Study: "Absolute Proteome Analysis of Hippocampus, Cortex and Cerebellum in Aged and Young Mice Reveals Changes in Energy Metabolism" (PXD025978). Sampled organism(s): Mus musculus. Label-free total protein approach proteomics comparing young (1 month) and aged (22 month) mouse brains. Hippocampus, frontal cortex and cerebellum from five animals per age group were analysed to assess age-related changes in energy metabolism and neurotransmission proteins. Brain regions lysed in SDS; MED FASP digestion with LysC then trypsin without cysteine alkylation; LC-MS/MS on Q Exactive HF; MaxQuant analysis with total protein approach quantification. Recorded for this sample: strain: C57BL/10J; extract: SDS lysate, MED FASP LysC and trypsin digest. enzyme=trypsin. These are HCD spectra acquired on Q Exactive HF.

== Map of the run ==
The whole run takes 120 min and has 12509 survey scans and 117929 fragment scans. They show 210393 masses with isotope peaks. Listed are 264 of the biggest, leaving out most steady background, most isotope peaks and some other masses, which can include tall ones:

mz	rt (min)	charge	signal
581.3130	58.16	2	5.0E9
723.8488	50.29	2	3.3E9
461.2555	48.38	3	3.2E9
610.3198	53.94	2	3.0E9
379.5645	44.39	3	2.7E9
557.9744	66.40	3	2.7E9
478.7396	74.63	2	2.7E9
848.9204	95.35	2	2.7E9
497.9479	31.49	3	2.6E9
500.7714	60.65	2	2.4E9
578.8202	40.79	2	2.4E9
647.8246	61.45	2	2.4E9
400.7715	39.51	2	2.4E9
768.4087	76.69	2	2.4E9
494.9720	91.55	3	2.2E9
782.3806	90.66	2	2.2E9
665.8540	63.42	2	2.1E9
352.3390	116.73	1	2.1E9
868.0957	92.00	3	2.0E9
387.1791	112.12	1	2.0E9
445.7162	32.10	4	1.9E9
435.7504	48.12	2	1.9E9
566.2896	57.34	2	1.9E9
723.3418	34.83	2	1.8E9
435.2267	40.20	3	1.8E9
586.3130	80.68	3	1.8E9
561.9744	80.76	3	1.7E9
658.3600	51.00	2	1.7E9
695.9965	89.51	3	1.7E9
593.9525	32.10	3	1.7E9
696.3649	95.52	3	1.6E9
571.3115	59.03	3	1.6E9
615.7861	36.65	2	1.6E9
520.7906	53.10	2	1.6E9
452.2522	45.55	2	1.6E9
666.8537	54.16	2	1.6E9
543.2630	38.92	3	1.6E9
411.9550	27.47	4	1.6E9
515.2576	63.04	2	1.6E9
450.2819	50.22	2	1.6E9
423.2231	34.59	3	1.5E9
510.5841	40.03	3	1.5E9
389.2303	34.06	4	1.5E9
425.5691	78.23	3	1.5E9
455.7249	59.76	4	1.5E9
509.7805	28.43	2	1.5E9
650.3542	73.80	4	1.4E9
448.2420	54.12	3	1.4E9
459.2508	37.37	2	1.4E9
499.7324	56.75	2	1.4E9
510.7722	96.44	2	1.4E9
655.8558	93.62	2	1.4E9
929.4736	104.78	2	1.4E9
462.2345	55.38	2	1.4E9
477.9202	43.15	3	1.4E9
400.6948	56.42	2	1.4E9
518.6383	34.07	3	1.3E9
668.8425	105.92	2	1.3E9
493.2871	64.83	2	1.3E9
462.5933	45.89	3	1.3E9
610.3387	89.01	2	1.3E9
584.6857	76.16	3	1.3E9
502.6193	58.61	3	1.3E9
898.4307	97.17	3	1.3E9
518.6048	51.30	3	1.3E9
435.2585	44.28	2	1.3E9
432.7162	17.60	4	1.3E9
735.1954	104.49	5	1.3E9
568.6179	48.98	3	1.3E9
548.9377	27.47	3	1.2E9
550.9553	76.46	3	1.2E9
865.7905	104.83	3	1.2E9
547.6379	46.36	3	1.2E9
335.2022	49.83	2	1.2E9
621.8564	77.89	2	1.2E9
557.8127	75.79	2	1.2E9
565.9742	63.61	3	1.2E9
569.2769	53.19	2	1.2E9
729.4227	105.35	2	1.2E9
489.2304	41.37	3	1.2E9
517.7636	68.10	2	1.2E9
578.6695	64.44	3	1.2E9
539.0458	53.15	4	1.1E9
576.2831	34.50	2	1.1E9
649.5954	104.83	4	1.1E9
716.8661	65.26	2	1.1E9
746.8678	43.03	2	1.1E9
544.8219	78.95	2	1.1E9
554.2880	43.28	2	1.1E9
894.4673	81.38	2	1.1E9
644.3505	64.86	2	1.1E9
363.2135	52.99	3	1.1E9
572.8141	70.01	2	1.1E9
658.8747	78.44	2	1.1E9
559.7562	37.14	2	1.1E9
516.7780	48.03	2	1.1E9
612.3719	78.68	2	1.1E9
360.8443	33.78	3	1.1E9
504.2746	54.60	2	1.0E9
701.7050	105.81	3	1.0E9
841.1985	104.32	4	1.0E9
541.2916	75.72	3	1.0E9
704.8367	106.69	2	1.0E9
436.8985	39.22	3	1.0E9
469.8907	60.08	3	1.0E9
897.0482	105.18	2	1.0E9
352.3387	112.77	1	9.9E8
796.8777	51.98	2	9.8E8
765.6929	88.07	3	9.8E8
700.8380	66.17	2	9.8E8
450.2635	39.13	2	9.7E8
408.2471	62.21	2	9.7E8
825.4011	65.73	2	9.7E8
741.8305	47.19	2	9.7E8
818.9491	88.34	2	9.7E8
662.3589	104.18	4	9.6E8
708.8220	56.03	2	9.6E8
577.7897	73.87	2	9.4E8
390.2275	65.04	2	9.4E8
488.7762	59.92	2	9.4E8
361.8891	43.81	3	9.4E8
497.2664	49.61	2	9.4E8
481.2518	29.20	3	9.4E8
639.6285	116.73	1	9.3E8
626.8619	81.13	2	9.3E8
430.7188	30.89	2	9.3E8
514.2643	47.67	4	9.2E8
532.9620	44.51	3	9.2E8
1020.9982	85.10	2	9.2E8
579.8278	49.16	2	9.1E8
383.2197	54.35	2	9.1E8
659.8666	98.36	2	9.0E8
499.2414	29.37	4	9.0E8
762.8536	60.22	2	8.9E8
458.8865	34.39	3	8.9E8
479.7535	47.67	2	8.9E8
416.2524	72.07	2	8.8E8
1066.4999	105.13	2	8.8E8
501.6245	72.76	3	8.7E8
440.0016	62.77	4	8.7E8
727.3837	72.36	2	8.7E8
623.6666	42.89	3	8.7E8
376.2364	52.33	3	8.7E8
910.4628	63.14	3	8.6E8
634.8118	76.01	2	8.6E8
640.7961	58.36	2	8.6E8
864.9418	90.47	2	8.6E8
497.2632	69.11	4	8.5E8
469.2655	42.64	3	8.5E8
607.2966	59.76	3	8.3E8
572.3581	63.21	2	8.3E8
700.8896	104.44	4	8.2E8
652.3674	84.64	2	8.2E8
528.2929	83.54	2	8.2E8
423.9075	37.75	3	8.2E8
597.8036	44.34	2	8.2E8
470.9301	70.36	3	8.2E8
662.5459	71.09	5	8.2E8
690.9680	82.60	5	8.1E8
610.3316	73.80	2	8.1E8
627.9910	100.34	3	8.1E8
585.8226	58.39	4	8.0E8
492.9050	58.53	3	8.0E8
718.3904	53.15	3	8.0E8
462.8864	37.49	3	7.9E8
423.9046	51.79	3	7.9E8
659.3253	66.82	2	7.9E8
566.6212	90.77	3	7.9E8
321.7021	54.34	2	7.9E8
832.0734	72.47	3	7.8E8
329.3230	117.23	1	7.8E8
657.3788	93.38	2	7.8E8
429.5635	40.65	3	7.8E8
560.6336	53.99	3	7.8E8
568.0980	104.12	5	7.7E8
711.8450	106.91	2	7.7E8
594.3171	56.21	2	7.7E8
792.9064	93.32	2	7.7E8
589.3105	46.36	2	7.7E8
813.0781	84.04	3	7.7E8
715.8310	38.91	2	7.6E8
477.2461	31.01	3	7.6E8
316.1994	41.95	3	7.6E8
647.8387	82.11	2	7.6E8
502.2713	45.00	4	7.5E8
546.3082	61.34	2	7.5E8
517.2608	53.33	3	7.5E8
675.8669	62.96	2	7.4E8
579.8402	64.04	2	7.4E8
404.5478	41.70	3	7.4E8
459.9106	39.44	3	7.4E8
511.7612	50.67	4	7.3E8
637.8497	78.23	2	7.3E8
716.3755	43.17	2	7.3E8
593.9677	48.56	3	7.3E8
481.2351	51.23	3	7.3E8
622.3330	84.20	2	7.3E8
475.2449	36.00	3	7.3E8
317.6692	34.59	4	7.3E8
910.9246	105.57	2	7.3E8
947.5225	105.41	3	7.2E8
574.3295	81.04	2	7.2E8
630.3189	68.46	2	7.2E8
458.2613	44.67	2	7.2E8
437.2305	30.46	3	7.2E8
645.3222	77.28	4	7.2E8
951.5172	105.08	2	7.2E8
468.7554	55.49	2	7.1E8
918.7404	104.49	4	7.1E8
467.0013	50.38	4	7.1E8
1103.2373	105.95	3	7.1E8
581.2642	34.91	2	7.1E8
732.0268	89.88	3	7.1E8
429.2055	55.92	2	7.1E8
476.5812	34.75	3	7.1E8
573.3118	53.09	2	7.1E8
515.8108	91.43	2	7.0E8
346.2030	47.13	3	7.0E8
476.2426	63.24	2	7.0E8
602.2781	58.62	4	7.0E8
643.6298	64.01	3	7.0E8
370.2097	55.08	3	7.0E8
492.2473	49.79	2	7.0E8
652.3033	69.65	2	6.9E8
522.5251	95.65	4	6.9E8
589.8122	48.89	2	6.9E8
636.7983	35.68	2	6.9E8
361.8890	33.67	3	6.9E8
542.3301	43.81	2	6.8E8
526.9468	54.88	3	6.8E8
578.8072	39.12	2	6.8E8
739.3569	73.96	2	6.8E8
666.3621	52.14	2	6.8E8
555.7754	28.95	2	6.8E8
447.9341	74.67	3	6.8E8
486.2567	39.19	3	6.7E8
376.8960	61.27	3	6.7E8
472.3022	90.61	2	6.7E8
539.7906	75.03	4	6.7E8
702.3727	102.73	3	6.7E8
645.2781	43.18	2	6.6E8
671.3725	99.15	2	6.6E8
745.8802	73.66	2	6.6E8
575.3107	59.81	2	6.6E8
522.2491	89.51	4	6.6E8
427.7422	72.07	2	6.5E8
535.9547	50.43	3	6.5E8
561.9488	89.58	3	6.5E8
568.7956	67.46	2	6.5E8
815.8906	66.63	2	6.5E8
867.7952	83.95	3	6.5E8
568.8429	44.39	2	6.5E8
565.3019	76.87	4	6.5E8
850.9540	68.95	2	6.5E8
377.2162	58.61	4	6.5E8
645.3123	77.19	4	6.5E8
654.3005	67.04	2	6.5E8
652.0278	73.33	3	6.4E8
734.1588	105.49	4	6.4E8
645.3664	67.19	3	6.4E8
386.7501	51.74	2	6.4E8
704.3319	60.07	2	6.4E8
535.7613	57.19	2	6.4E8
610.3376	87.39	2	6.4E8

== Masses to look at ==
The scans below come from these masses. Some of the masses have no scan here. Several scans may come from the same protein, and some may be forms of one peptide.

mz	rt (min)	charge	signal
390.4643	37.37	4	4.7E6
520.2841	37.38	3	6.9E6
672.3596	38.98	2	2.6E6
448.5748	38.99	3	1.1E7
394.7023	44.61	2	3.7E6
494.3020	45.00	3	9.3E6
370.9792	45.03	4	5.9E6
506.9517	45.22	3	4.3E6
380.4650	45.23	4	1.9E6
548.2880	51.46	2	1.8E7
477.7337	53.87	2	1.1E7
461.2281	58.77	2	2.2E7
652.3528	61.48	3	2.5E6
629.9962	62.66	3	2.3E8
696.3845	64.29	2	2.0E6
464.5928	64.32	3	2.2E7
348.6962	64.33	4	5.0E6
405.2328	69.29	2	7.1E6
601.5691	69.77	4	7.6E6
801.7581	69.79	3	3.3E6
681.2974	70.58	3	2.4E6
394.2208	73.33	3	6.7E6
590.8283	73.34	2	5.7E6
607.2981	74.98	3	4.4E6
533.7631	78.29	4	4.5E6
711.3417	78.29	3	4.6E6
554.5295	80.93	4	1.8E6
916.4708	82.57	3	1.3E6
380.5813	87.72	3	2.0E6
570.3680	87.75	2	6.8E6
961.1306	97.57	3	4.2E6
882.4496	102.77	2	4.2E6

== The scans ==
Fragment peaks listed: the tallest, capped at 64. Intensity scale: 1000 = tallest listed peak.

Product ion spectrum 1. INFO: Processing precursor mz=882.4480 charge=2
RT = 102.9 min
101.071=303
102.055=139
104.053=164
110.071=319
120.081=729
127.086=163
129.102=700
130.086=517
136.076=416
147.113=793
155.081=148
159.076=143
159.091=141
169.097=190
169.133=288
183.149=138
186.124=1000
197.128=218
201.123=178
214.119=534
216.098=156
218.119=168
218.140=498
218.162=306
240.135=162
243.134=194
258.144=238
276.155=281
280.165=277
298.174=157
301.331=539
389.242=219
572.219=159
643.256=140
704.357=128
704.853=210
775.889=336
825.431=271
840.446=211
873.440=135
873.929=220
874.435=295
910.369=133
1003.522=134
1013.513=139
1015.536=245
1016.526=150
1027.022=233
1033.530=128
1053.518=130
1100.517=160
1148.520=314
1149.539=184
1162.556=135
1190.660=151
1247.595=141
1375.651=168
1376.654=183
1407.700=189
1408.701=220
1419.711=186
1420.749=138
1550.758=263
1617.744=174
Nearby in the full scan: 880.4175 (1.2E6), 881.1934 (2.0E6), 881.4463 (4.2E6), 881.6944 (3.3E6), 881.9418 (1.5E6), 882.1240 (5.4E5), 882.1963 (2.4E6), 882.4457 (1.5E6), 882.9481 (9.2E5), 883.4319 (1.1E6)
Peaks accounted for: 147.113 [y1], 276.155 [y2], 389.242 [y3], 1190.660 [y9], 1419.711 [y11], 1550.758 [y12], 775.889 [y12^2], 825.431 [y13^2], 214.119 [b2], 1100.517 [b9], 1247.595 [b10], 1375.651 [b11], 129.102 [y1-H2O], 130.086 [y1-NH3], 258.144 [y2-H2O], 186.124 [a2], 873.440 [parent-H2O^2], 873.929 [parent-NH3^2], 243.134 [int LE], 101.071 [imm. Q], 102.055 [imm. E], 104.053 [imm. M], 120.081 [imm. F], 159.091 [imm. W], 874.435 [parent-NH3^2 13C], 1376.654 [b11 13C]
Possible peptides:
  NVMNDAWRLFQLEK	99%

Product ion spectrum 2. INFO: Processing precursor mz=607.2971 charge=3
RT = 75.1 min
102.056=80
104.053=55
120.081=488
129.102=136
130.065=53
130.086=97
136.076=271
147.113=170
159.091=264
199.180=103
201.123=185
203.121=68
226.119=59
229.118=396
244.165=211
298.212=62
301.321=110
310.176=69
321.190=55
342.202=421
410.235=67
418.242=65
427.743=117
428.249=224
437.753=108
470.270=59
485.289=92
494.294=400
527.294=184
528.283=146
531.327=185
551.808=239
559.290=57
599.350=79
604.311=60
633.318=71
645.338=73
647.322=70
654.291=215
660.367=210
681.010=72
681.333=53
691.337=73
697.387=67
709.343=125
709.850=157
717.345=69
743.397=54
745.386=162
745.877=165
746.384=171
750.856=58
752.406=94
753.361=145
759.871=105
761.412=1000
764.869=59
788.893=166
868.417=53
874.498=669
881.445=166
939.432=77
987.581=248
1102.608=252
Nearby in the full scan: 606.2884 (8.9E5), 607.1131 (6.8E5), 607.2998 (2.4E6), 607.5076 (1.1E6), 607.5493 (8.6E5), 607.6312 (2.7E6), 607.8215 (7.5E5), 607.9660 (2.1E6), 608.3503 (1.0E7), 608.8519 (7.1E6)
Peaks accounted for: 147.113 [y1], 654.291 [y5], 753.361 [y6], 939.432 [y7], 470.270 [b4], 527.294 [b5], 752.406 [b7], 881.445 [b8], 129.102 [y1-H2O], 130.086 [y1-NH3], 102.056 [imm. E], 120.081 [imm. F], 159.091 [imm. W]
Possible peptides:
  LRAEGPQEWVFQECK	99%

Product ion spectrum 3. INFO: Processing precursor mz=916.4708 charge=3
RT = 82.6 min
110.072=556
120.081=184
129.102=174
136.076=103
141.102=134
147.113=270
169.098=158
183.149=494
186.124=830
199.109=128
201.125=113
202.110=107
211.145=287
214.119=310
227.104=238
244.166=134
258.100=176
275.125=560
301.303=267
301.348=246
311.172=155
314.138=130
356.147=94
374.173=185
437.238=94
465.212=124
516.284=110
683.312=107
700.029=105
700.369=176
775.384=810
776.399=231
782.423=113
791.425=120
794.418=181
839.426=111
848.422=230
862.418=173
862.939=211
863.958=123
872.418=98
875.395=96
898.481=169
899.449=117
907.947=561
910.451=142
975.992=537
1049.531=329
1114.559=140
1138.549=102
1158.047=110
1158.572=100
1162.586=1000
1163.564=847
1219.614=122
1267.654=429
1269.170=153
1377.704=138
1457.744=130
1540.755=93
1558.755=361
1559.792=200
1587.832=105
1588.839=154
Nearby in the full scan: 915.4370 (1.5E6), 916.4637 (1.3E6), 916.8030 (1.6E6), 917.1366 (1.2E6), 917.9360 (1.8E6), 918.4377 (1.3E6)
Peaks accounted for: 147.113 [y1], 1587.832 [y12], 794.418 [y12^2], 862.939 [y13^2], 975.992 [y15^2], 1049.531 [y16^2], 1162.586 [y18^2], 1267.654 [y20^2], 214.119 [b2], 311.172 [b3], 1219.614 [b20^2], 129.102 [y1-H2O], 186.124 [a2], 910.451 [parent-H2O^3], 374.173 [int PEF], 437.238 [int PLPE], 110.072 [imm. H], 120.081 [imm. F], 136.076 [imm. Y], 1588.839 [y12 13C]
Possible peptides:
  NVPLPEFPEHPFQEEHLRQLYK	90%

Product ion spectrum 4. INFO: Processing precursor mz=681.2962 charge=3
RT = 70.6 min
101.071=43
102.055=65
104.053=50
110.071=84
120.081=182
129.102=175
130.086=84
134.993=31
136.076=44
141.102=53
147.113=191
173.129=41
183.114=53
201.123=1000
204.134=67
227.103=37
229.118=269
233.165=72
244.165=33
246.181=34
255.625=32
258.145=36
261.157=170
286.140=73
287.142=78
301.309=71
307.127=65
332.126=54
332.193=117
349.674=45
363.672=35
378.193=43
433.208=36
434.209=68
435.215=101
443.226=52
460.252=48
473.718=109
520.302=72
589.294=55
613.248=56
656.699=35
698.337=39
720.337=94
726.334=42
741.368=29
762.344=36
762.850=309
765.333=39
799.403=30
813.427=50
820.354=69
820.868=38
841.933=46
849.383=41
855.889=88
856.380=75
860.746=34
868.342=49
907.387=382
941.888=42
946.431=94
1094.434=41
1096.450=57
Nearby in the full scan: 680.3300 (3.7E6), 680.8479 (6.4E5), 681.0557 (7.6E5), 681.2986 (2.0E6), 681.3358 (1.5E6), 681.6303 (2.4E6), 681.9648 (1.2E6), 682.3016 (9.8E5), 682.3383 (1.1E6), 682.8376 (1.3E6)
Peaks accounted for: 147.113 [y1], 204.134 [y2], 261.157 [y3], 332.193 [y4], 460.252 [y5], 589.294 [y6], 720.337 [y7], 849.383 [y8], 946.431 [y9], 473.718 [y9^2], 762.850 [y14^2], 820.354 [y15^2], 855.889 [y16^2], 907.387 [y17^2], 229.118 [b2], 332.126 [b3], 1096.450 [b10], 129.102 [y1-H2O], 130.086 [y1-NH3], 443.226 [y5-NH3], 286.140 [y6-H2O^2], 201.123 [a2], 227.103 [int PE], 101.071 [imm. Q], 102.055 [imm. E], 104.053 [imm. M], 136.076 [imm. Y]
Possible peptides:
  DLCADYRGVCPEMEQAGGK	99%

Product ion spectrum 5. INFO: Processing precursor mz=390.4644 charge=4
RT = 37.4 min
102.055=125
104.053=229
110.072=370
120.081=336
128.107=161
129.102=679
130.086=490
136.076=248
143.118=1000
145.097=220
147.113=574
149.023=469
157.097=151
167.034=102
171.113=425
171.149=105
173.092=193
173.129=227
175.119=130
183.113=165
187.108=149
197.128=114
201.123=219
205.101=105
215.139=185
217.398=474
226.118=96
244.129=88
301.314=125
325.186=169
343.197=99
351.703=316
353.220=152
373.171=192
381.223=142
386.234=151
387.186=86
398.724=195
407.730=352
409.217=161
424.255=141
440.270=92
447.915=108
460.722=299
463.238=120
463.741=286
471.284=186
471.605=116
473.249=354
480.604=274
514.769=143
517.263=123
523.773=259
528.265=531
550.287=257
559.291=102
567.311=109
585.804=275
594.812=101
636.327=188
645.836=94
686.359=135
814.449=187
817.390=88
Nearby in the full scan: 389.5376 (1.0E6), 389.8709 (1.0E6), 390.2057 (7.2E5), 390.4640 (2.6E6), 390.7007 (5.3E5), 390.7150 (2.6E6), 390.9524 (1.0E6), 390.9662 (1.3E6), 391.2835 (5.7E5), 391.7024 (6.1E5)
Peaks accounted for: 147.113 [y1], 814.449 [y7], 407.730 [y7^2], 473.249 [y8^2], 523.773 [y9^2], 559.291 [y10^2], 171.113 [b2], 129.102 [y1-H2O], 130.086 [y1-NH3], 398.724 [y7-H2O^2], 514.769 [y9-H2O^2], 550.287 [y10-H2O^2], 585.804 [y11-H2O^2], 636.327 [y12-H2O^2], 686.359 [y13-NH3^2], 353.220 [b4-H2O], 424.255 [b5-H2O], 143.118 [a2], 145.097 [int TA-CO], 173.092 [int TA], 173.129 [int VT-CO], 183.113 [int VT-H2O], 201.123 [int VT], 226.118 [int TAA-H2O], 244.129 [int TAA], 343.197 [int VTAA], 104.053 [imm. M], 110.072 [imm. H]
Possible peptides:
  AVVTAATMSSRLSHK	99%

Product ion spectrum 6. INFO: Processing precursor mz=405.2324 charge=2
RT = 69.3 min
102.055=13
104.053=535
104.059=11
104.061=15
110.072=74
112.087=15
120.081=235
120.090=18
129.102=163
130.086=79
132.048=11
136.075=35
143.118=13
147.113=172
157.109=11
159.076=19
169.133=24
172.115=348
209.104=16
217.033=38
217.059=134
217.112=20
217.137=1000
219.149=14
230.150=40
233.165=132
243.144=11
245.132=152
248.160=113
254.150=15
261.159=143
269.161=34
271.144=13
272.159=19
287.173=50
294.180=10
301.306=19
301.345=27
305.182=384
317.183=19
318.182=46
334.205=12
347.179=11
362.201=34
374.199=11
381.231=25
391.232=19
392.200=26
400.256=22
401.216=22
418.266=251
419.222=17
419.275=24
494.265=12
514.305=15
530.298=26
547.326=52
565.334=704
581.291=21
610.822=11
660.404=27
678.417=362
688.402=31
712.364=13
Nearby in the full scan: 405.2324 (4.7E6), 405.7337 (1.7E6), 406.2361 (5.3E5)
Peaks accounted for: 147.113 [y1], 248.160 [y2], 305.182 [y3], 418.266 [y4], 565.334 [y5], 678.417 [y6], 245.132 [b2], 392.200 [b3], 129.102 [y1-H2O], 130.086 [y1-NH3], 230.150 [y2-H2O], 287.173 [y3-H2O], 400.256 [y4-H2O], 547.326 [y5-H2O], 660.404 [y6-H2O], 217.137 [a2], 159.076 [int GT], 233.165 [int LF-CO], 254.150 [int LGT-H2O], 261.159 [int LF], 272.159 [int LGT], 318.182 [int FLG], 104.053 [imm. M], 120.081 [imm. F]
Possible peptides:
  MLFLGTK	99%

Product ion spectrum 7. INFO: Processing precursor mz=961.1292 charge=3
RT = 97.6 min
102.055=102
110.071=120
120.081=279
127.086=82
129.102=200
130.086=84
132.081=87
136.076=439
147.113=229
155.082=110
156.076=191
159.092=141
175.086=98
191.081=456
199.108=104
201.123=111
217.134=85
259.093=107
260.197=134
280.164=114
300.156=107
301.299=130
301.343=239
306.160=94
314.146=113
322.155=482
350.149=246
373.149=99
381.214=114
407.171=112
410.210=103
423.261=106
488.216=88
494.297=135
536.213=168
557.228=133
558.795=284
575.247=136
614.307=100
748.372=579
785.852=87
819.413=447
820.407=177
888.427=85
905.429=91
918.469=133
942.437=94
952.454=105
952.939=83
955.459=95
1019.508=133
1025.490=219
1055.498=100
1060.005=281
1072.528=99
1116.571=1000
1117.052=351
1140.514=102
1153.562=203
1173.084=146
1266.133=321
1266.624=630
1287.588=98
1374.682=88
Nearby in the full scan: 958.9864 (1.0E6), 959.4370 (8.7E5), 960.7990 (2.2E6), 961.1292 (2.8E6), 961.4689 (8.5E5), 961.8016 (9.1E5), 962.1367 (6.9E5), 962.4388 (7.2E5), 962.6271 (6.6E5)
Peaks accounted for: 147.113 [y1], 260.197 [y2], 423.261 [y3], 494.297 [y4], 888.427 [y14^2], 952.454 [y15^2], 1060.005 [y17^2], 1173.084 [y19^2], 1266.133 [y21^2], 350.149 [b2], 407.171 [b3], 536.213 [b4], 129.102 [y1-H2O], 130.086 [y1-NH3], 322.155 [a2], 300.156 [int GEI], 373.149 [int WGE], 102.055 [imm. E], 136.076 [imm. Y], 159.092 [imm. W], 1266.624 [y21^2 13C]
Possible peptides:
  YWGEIISQQYNYDRDNIEVAYLK with an M+1 precursor	65%
  YWGEIISQ(deam)QYNYDRDNIEVAYLK	5%
  another sequence or form	30%

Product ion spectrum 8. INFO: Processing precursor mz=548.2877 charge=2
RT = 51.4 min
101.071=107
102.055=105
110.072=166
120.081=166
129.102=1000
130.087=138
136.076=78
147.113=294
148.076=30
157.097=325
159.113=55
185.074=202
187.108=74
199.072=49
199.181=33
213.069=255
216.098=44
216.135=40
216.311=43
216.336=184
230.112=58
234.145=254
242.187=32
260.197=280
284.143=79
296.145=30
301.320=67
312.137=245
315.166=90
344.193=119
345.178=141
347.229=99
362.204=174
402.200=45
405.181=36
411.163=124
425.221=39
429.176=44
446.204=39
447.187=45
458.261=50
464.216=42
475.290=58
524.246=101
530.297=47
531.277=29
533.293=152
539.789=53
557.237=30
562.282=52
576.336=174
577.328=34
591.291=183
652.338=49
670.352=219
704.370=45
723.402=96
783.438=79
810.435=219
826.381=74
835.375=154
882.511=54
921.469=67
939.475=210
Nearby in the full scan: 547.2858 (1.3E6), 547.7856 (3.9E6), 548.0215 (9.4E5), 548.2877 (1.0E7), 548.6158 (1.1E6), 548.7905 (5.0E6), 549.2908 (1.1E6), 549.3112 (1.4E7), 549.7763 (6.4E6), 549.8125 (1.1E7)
Peaks accounted for: 147.113 [y1], 234.145 [y2], 347.229 [y3], 475.290 [y4], 576.336 [y5], 723.402 [y6], 362.204 [y6^2], 810.435 [y7], 939.475 [y8], 157.097 [b2], 130.087 [y1-NH3], 216.135 [y2-H2O], 458.261 [y4-NH3], 921.469 [y8-H2O], 129.102 [a2], 230.112 [int TQ], 464.216 [int SFTQ], 101.071 [imm. Q], 102.055 [imm. E], 120.081 [imm. F]
Possible peptides:
  GVESFTQISK	99%

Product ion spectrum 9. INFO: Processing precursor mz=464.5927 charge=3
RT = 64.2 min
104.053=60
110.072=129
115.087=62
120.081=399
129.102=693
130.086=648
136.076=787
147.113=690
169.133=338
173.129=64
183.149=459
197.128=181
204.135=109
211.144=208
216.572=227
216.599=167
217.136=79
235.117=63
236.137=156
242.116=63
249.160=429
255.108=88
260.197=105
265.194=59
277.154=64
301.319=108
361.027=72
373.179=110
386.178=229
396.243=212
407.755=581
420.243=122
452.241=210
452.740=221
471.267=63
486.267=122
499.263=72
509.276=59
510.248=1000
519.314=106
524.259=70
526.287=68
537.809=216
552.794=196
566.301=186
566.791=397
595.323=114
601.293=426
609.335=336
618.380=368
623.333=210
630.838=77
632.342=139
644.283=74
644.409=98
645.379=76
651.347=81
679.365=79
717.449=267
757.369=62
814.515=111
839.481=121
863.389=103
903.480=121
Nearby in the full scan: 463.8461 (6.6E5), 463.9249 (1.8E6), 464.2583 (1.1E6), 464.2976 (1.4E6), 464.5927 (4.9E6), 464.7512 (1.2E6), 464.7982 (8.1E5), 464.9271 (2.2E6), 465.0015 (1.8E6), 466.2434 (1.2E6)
Peaks accounted for: 147.113 [y1], 260.197 [y2], 265.194 [y4^2], 644.409 [y5], 396.243 [y6^2], 373.179 [b3], 486.267 [b4], 601.293 [b5], 863.389 [b7], 510.248 [b8^2], 566.791 [b9^2], 623.333 [b10^2], 129.102 [y1-H2O], 130.086 [y1-NH3], 255.108 [b2-NH3], 120.081 [imm. F]
Possible peptides:
  DRTIDFDRIIK	99%

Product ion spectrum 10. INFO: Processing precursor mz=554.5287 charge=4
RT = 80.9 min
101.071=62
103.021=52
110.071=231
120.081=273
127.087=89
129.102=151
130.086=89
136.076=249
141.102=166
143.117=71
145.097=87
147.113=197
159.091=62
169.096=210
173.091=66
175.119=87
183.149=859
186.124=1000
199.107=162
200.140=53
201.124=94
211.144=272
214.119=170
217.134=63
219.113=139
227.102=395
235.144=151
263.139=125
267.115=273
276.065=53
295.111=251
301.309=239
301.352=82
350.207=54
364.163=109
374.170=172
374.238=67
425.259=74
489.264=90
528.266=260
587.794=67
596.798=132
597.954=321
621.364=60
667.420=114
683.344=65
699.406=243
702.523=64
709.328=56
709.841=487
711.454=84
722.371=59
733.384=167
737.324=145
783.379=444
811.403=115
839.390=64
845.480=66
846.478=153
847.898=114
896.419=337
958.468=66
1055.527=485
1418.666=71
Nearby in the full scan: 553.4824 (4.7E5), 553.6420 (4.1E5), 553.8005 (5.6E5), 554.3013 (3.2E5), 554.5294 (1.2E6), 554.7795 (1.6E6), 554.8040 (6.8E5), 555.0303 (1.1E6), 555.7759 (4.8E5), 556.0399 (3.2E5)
Compared with scan 3, the neutral mass is about 532.30 Da lighter. Shared peaks include that scan's b2. Moved by the same mass, divided by the ion's charge: scan 3's y12 to 1055.527 (y8 here), y12^2 to 528.266 (y8^2 here), y13^2 to 596.798 (y9^2 here), y15^2 to 709.841 (y11^2 here), y16^2 to 783.379 (y12^2 here).
Peaks accounted for: 175.119 [y1], 425.259 [y3], 683.344 [y5], 811.403 [y6], 958.468 [y7], 1055.527 [y8], 528.266 [y8^2], 596.798 [y9^2], 1418.666 [y11], 709.841 [y11^2], 783.379 [y12^2], 847.898 [y13^2], 896.419 [y14^2], 597.954 [y14^3], 214.119 [b2], 587.794 [y9-H2O^2], 839.390 [y13-NH3^2], 186.124 [a2], 183.149 [int PL-CO], 199.107 [int PE-CO], 211.144 [int PL], 227.102 [int PE], 364.163 [int PEH], 374.170 [int PEF], 737.324 [int PEFPEH], 101.071 [imm. Q], 110.071 [imm. H], 120.081 [imm. F]
Possible peptides:
  NVPLPEFPEHPFQEEHLR	99%

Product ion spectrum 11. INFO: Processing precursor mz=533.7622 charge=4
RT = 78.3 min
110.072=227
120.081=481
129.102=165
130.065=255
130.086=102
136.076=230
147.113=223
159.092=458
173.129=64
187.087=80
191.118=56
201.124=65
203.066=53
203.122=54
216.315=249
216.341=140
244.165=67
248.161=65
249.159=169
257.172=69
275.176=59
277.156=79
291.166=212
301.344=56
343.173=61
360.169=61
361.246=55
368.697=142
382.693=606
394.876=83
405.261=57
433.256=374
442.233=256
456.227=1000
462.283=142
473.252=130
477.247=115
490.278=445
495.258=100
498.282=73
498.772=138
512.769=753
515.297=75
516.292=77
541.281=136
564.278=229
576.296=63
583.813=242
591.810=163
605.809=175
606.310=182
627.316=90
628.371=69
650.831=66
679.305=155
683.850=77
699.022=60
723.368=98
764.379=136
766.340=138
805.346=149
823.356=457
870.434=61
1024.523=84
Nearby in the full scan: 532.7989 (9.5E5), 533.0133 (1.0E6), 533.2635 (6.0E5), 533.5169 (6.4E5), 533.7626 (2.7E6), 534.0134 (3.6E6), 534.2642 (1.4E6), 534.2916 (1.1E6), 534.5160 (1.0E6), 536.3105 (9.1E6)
Peaks accounted for: 147.113 [y1], 291.166 [y3], 477.247 [y4], 564.278 [y5], 679.305 [y6], 766.340 [y7], 823.356 [y8], 343.173 [b3], 627.316 [b6], 764.379 [b7], 382.693 [b7^2], 456.227 [b8^2], 1024.523 [b9], 512.769 [b9^2], 605.809 [b10^2], 683.850 [b12^2], 129.102 [y1-H2O], 130.086 [y1-NH3], 805.346 [y8-H2O], 203.066 [int SD], 110.072 [imm. H], 120.081 [imm. F], 159.092 [imm. W], 606.310 [b10^2 13C]
Possible peptides:
  RADQVGHFLWVGSDSWGSK	99%
Likely interfering peptide: GRISTLTFFNVSEK (3+, m/z 533.62): 515.297 [b5], 576.296 [y5], 723.368 [y6], 870.434 [y7]

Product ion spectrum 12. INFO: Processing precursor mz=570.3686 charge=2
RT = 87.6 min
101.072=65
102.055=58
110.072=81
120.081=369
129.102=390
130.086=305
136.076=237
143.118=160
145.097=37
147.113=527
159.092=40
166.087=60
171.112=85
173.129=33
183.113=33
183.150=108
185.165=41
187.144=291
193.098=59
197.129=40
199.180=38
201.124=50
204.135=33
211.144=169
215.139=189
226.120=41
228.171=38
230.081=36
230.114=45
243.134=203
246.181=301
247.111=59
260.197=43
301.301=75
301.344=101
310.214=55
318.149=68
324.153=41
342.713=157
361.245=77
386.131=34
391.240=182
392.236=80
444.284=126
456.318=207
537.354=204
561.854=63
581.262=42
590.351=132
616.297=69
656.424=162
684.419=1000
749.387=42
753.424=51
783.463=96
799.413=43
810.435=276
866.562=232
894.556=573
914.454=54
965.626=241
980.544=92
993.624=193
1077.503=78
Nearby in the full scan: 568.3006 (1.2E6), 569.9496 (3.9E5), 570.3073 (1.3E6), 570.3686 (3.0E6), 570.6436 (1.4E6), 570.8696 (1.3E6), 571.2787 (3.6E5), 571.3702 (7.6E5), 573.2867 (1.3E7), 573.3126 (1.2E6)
Peaks accounted for: 147.113 [y1], 246.181 [y2], 456.318 [y4], 537.354 [b5], 684.419 [b6], 342.713 [b6^2], 391.240 [b7^2], 894.556 [b8], 993.624 [b9], 129.102 [y1-H2O], 130.086 [y1-NH3], 228.171 [y2-H2O], 656.424 [a6], 866.562 [a8], 965.626 [a9], 561.854 [parent-NH3^2], 143.118 [int GL-CO], 171.112 [int GL], 183.150 [int LP-CO], 211.144 [int LP], 310.214 [int PLV], 120.081 [imm. F]
Possible peptides:
  RGLPLFPLVK	98%

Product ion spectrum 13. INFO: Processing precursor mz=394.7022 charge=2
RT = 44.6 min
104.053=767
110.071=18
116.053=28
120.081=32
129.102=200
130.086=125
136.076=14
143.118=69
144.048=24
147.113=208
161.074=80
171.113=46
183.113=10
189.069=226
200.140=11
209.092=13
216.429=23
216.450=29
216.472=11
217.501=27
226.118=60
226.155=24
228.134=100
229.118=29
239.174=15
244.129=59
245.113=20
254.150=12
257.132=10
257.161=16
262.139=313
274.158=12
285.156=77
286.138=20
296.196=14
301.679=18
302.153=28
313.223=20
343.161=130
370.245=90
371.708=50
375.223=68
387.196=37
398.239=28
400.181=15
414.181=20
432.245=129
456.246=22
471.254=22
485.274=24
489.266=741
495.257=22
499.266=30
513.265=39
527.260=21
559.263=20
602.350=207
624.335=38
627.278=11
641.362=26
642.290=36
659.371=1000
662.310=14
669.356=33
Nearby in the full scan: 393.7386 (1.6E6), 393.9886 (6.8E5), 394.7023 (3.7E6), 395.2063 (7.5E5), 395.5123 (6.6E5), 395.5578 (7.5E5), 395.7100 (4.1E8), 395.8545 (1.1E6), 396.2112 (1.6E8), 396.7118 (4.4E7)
Peaks accounted for: 147.113 [y1], 375.223 [y3], 432.245 [y4], 254.150 [b3], 414.181 [b5], 642.290 [b7], 130.086 [y1-NH3], 129.102 [a2], 226.155 [a3]
Possible peptides:
  GVPCGDIK	85%
  another sequence or form	15%

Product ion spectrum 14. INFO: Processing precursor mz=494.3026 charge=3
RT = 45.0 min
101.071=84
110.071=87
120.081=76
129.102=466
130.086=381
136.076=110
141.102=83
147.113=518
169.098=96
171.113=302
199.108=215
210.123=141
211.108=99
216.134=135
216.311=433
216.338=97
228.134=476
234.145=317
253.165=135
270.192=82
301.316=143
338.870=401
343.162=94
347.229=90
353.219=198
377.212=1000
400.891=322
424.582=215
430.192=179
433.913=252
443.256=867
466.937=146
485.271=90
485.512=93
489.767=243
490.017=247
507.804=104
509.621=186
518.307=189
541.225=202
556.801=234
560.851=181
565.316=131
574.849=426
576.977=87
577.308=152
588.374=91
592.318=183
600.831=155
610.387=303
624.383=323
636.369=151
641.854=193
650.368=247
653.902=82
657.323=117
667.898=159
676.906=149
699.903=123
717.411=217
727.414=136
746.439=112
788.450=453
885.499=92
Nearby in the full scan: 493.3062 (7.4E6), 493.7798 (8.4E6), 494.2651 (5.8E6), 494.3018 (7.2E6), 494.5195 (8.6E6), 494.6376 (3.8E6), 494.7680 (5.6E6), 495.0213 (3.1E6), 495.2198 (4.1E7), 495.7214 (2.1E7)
Peaks accounted for: 147.113 [y1], 234.145 [y2], 270.192 [b2], 518.307 [b9^2], 574.849 [b10^2], 624.383 [b11^2], 667.898 [b12^2], 129.102 [y1-H2O], 130.086 [y1-NH3], 216.134 [y2-H2O], 253.165 [b2-NH3], 592.318 [b5-H2O], 343.162 [int ENV]
Possible peptides:
  LRPENVRVAIVSK	90%
Likely interfering peptide: TPAEQLLSK (2+, m/z 493.78): 199.108 [b2], 347.229 [y3], 588.374 [y5], 717.411 [y6], 788.450 [y7], 885.499 [y8]

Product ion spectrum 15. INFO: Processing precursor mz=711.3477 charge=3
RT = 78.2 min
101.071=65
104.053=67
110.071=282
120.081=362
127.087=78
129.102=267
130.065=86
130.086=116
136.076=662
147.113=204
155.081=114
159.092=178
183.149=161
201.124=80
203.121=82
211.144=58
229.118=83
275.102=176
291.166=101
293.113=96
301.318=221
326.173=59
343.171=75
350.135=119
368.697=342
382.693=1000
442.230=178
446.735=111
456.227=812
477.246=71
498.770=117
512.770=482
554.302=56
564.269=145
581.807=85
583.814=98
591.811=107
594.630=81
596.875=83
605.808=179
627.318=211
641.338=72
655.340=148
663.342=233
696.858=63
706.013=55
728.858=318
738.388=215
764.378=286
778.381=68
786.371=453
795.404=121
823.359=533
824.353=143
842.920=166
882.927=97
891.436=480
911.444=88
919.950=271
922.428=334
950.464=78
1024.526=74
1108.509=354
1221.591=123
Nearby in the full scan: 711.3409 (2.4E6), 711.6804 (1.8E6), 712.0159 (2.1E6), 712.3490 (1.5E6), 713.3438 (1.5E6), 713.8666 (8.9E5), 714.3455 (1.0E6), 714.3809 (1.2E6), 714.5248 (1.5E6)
The same neutral mass as scan 11, at another charge and at about the same time. The peaks in common include scan 11's b9, b9^2, b10^2, y1, y3, y4, y5 and y8.
Peaks accounted for: 147.113 [y1], 291.166 [y3], 477.246 [y4], 564.269 [y5], 823.359 [y8], 922.428 [y9], 1108.509 [y10], 1221.591 [y11], 343.171 [b3], 627.318 [b6], 764.378 [b7], 382.693 [b7^2], 911.444 [b8], 456.227 [b8^2], 1024.526 [b9], 512.770 [b9^2], 605.808 [b10^2], 655.340 [b11^2], 129.102 [y1-H2O], 130.086 [y1-NH3], 101.071 [imm. Q], 110.071 [imm. H], 120.081 [imm. F], 159.092 [imm. W]
Possible peptides:
  RADQVGHFLWVGSDSWGSK	99%

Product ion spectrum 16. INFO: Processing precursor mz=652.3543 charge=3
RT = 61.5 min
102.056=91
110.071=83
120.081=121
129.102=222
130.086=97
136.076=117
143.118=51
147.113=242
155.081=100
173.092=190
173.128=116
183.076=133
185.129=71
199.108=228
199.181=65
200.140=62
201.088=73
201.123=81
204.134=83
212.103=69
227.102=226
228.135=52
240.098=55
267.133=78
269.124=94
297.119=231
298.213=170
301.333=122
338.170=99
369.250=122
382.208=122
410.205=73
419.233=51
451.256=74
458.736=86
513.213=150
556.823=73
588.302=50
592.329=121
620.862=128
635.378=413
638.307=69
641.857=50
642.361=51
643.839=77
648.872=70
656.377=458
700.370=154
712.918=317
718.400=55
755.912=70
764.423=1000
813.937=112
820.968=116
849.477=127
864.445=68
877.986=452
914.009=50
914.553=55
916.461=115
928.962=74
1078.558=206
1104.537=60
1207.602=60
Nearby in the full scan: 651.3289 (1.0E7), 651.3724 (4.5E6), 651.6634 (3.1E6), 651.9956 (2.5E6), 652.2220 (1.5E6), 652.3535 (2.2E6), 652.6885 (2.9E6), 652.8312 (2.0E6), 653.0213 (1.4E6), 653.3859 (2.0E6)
Peaks accounted for: 147.113 [y1], 556.823 [y9^2], 620.862 [y10^2], 656.377 [y11^2], 712.918 [y12^2], 764.423 [y13^2], 820.968 [y14^2], 849.477 [y15^2], 877.986 [y16^2], 201.088 [b2], 129.102 [y1-H2O], 130.086 [y1-NH3], 755.912 [y13-NH3^2], 183.076 [b2-H2O], 240.098 [b3-H2O], 297.119 [b4-H2O], 410.205 [b5-H2O], 513.213 [b6-H2O], 102.056 [a1], 173.092 [a2], 185.129 [int IA], 228.135 [int GGL]
Possible peptides:
  EAGGLCIAQSVRIPQERK	99%

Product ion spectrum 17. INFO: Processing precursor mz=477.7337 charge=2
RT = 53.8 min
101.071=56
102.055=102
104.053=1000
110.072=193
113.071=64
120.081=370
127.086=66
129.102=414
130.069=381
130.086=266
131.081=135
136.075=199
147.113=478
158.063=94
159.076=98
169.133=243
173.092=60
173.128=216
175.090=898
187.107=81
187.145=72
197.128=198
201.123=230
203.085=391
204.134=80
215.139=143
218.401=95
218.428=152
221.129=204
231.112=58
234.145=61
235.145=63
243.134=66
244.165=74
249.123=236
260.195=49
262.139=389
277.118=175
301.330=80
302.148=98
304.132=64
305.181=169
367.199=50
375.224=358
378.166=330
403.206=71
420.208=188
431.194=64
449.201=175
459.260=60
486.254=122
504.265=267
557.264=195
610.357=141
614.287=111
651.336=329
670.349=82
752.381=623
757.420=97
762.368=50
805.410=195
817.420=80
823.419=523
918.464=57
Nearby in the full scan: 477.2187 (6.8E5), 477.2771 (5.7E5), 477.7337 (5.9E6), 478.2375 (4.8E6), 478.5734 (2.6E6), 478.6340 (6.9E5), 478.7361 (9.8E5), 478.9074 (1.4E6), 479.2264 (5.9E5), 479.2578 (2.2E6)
Peaks accounted for: 147.113 [y1], 262.139 [y2], 375.224 [y3], 504.265 [y4], 651.336 [y5], 752.381 [y6], 823.419 [y7], 203.085 [b2], 304.132 [b3], 129.102 [y1-H2O], 130.086 [y1-NH3], 486.254 [y4-H2O], 805.410 [y7-H2O], 403.206 [y7-H2O^2], 175.090 [a2], 173.092 [int AT], 215.139 [int EI-CO], 221.129 [int TF-CO], 231.112 [int TF-H2O], 243.134 [int EI], 249.123 [int TF], 277.118 [int FE], 378.166 [int TFE], 449.201 [int ATFE], 102.055 [imm. E], 104.053 [imm. M], 120.081 [imm. F]
Possible peptides:
  MATFEIDK	99%

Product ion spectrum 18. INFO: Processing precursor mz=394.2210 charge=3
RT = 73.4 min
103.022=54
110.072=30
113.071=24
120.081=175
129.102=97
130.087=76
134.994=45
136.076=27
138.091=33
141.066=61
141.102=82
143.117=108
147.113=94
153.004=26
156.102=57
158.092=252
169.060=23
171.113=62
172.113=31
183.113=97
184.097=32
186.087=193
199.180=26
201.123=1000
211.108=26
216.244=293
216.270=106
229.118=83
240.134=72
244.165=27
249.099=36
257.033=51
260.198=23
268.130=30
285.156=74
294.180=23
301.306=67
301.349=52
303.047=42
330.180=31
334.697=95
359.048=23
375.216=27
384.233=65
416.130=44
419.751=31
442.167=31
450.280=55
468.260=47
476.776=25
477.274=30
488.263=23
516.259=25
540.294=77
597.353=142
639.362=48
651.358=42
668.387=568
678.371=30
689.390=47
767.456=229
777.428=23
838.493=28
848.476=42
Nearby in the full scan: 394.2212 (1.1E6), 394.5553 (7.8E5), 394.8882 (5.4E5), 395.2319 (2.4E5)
Peaks accounted for: 147.113 [y1], 294.180 [y2], 450.280 [y3], 597.353 [y4], 668.387 [y5], 334.697 [y5^2], 767.456 [y6], 384.233 [y6^2], 838.493 [y7], 419.751 [y7^2], 476.776 [y8^2], 229.118 [b2], 129.102 [y1-H2O], 130.087 [y1-NH3], 651.358 [y5-NH3], 468.260 [y8-NH3^2], 211.108 [b2-H2O], 201.123 [a2], 143.117 [int AV-CO], 158.092 [int NA-CO], 171.113 [int AV], 186.087 [int NA], 285.156 [int NAV], 375.216 [int AFR], 120.081 [imm. F], 477.274 [y8^2 13C]
Possible peptides:
  DLNAVAFRFK	99%

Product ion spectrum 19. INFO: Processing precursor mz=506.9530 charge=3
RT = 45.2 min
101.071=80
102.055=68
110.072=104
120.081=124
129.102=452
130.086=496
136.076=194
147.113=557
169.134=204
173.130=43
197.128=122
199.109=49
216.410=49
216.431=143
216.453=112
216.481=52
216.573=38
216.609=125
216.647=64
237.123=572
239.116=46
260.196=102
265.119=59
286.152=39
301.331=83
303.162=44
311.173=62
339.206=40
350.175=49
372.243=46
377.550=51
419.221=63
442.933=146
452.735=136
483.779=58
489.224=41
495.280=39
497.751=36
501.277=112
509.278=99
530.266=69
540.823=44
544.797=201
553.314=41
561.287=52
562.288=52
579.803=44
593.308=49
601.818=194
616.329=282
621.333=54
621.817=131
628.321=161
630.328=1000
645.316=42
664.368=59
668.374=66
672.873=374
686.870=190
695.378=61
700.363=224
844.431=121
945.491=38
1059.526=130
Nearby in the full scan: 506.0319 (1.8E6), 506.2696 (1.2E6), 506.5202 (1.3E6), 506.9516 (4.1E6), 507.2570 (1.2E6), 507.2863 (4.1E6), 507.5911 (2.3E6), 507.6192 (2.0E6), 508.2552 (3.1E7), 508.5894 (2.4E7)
Peaks accounted for: 147.113 [y1], 260.196 [y2], 286.152 [b2], 303.162 [b4^2], 452.735 [b7^2], 509.278 [b8^2], 544.797 [b9^2], 601.818 [b10^2], 630.328 [b11^2], 686.870 [b12^2], 129.102 [y1-H2O], 130.086 [y1-NH3], 672.873 [y12-H2O^2], 645.316 [b5-NH3], 593.308 [b10-NH3^2], 621.817 [b11-NH3^2], 501.277 [parent-NH3^3], 102.055 [imm. E], 136.076 [imm. Y]
Possible peptides:
  REYRGLELANGIK	99%

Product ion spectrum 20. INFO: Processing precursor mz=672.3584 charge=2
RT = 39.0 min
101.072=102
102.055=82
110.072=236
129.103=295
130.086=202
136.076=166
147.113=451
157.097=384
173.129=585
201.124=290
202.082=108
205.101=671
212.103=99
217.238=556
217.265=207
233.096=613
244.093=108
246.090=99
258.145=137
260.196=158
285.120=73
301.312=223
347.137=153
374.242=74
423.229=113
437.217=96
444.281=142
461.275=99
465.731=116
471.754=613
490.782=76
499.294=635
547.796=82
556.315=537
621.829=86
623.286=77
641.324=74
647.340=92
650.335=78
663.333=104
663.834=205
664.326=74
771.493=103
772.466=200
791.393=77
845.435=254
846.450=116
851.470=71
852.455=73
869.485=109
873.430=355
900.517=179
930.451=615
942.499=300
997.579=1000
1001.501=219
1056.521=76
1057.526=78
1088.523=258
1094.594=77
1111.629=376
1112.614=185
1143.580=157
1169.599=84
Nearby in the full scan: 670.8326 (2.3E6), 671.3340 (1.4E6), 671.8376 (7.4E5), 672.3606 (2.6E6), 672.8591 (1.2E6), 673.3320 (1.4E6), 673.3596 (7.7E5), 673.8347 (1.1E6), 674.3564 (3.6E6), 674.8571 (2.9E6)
Peaks accounted for: 147.113 [y1], 260.196 [y2], 771.493 [y7], 900.517 [y8], 997.579 [y9], 499.294 [y9^2], 1111.629 [y10], 556.315 [y10^2], 621.829 [y11^2], 233.096 [b2], 347.137 [b3], 129.103 [y1-H2O], 130.086 [y1-NH3], 490.782 [y9-NH3^2], 1094.594 [y10-NH3], 547.796 [y10-NH3^2], 205.101 [a2], 663.834 [parent-NH3^2], 101.072 [imm. Q], 102.055 [imm. E]
Possible peptides:
  TMNPEQARGVLK	99%

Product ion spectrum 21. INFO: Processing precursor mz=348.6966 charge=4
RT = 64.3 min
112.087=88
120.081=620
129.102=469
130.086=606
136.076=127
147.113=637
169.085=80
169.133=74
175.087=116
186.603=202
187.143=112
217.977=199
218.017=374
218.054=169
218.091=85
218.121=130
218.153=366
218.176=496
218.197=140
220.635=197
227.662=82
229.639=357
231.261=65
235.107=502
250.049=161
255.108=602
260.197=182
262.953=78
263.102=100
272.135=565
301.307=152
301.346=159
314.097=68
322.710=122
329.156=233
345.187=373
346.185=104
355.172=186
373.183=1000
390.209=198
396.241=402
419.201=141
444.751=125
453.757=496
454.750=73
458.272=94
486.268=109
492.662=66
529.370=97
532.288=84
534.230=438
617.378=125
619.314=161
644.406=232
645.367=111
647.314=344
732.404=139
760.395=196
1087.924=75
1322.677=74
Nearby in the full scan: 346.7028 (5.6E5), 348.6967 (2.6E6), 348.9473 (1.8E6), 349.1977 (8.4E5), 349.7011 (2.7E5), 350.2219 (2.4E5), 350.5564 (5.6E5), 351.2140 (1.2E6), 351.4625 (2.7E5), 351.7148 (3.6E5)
The same neutral mass as scan 9, in a different charge state and at about the same time. The peaks in common include that scan's b3, b4, y1, y2, y5 and y6^2.
Peaks accounted for: 147.113 [y1], 260.197 [y2], 187.143 [y3^2], 644.406 [y5], 322.710 [y5^2], 396.241 [y6^2], 453.757 [y7^2], 272.135 [b2], 373.183 [b3], 486.268 [b4], 129.102 [y1-H2O], 130.086 [y1-NH3], 444.751 [y7-H2O^2], 255.108 [b2-NH3], 355.172 [b3-H2O], 345.187 [a3], 458.272 [a4], 235.107 [int DF-CO], 263.102 [int DF], 419.201 [int FDR], 532.288 [int FDRI], 534.230 [int DFDR], 112.087 [imm. R-NH3], 120.081 [imm. F]
Possible peptides:
  DRTIDFDRIIK	99%

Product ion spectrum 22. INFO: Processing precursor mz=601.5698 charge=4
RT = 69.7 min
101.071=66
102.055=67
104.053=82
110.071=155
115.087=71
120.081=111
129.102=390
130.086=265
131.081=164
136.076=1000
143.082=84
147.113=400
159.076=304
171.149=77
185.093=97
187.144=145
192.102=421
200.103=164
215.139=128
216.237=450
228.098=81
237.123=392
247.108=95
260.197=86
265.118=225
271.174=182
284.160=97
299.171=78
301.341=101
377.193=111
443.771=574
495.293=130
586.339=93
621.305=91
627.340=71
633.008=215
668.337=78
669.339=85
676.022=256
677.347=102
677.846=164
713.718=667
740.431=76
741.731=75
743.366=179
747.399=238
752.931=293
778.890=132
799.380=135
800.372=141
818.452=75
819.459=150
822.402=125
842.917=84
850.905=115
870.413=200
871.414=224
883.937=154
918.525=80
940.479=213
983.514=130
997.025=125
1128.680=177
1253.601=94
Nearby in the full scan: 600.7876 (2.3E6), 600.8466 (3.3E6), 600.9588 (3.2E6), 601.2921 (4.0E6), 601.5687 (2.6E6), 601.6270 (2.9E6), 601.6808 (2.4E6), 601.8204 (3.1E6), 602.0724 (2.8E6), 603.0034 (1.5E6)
Peaks accounted for: 147.113 [y1], 260.197 [y2], 187.144 [y3^2], 443.771 [y7^2], 586.339 [y10^2], 633.008 [y16^3], 676.022 [y17^3], 713.718 [y18^3], 747.399 [y19^3], 265.118 [b2], 129.102 [y1-H2O], 130.086 [y1-NH3], 247.108 [b2-H2O], 237.123 [a2], 215.139 [int TL], 101.071 [imm. Q], 102.055 [imm. E], 136.076 [imm. Y]
Possible peptides:
  YTLETRPNQEGIDVREELLK	90%
Likely interfering peptide: AAGVPAAHPAPAALLPGPPK (3+, m/z 601.68): 143.082 [b2], 200.103 [b3], 299.171 [b4], 495.293 [y5], 1128.680 [y12]

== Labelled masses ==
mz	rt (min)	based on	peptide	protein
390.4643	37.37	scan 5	AVVTAATMSSRLSHK	Grm7
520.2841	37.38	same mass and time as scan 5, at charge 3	AVVTAATMSSRLSHK	Grm7
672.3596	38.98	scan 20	TMNPEQARGVLK	Grm7
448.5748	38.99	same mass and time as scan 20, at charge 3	TMNPEQARGVLK	Grm7
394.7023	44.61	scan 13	GVPCGDIK	Grm7 (or a close relative)
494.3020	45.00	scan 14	LRPENVRVAIVSK	Ide
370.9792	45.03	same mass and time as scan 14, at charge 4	LRPENVRVAIVSK	Ide
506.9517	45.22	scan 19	REYRGLELANGIK	Ide
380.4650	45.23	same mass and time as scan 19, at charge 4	REYRGLELANGIK	Ide
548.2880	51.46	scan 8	GVESFTQISK	Grm7
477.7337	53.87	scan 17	MATFEIDK	Ide
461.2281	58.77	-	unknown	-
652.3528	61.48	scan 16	EAGGLCIAQSVRIPQERK	Grm7
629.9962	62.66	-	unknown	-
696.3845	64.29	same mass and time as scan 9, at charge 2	DRTIDFDRIIK	Grm7
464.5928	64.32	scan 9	DRTIDFDRIIK	Grm7
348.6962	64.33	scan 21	DRTIDFDRIIK	Grm7
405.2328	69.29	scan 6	MLFLGTK	Ide
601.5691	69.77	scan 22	YTLETRPNQEGIDVREELLK	Ide
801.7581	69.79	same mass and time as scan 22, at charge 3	YTLETRPNQEGIDVREELLK	Ide
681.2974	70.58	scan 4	DLCADYRGVCPEMEQAGGK	Grm7
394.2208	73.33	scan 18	DLNAVAFRFK	Ide
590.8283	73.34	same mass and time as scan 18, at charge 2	DLNAVAFRFK	Ide
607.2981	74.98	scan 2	LRAEGPQEWVFQECK	Ide
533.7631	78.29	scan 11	RADQVGHFLWVGSDSWGSK	Grm7
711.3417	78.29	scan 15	RADQVGHFLWVGSDSWGSK	Grm7
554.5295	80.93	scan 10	NVPLPEFPEHPFQEEHLR	Ide
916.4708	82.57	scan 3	NVPLPEFPEHPFQEEHLRQLYK	Ide
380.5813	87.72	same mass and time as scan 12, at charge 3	RGLPLFPLVK	Ide
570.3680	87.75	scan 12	RGLPLFPLVK	Ide
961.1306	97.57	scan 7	YWGEIISQQYNYDRDNIEVAYLK with an M+1 precursor (uncertain)	Ide, if the peptide is right
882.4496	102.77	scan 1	NVMNDAWRLFQLEK	Ide

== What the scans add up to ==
- Scans 1, 2, 3, 6, 10, 12, 14, 17, 18, 19 and 22: 11 peptides of Insulin-degrading enzyme (Ide, Q9JHR7). These scans cover residues 62-74, 113-119, 193-206, 224-243, 282-303, 401-425, 471-483, 649-656 and 1000-1009 of its 1019 residues. Scan 7 may belong here too.
- Scans 4, 5, 8, 9, 11, 13, 15, 16, 20 and 21: 8 peptides of Metabotropic glutamate receptor 7 (Grm7, Q68ED2). These scans cover residues 64-71, 234-272, 301-319, 428-446, 737-748 and 865-879 of its 915 residues. 1 of the peptides could also come from a close relative.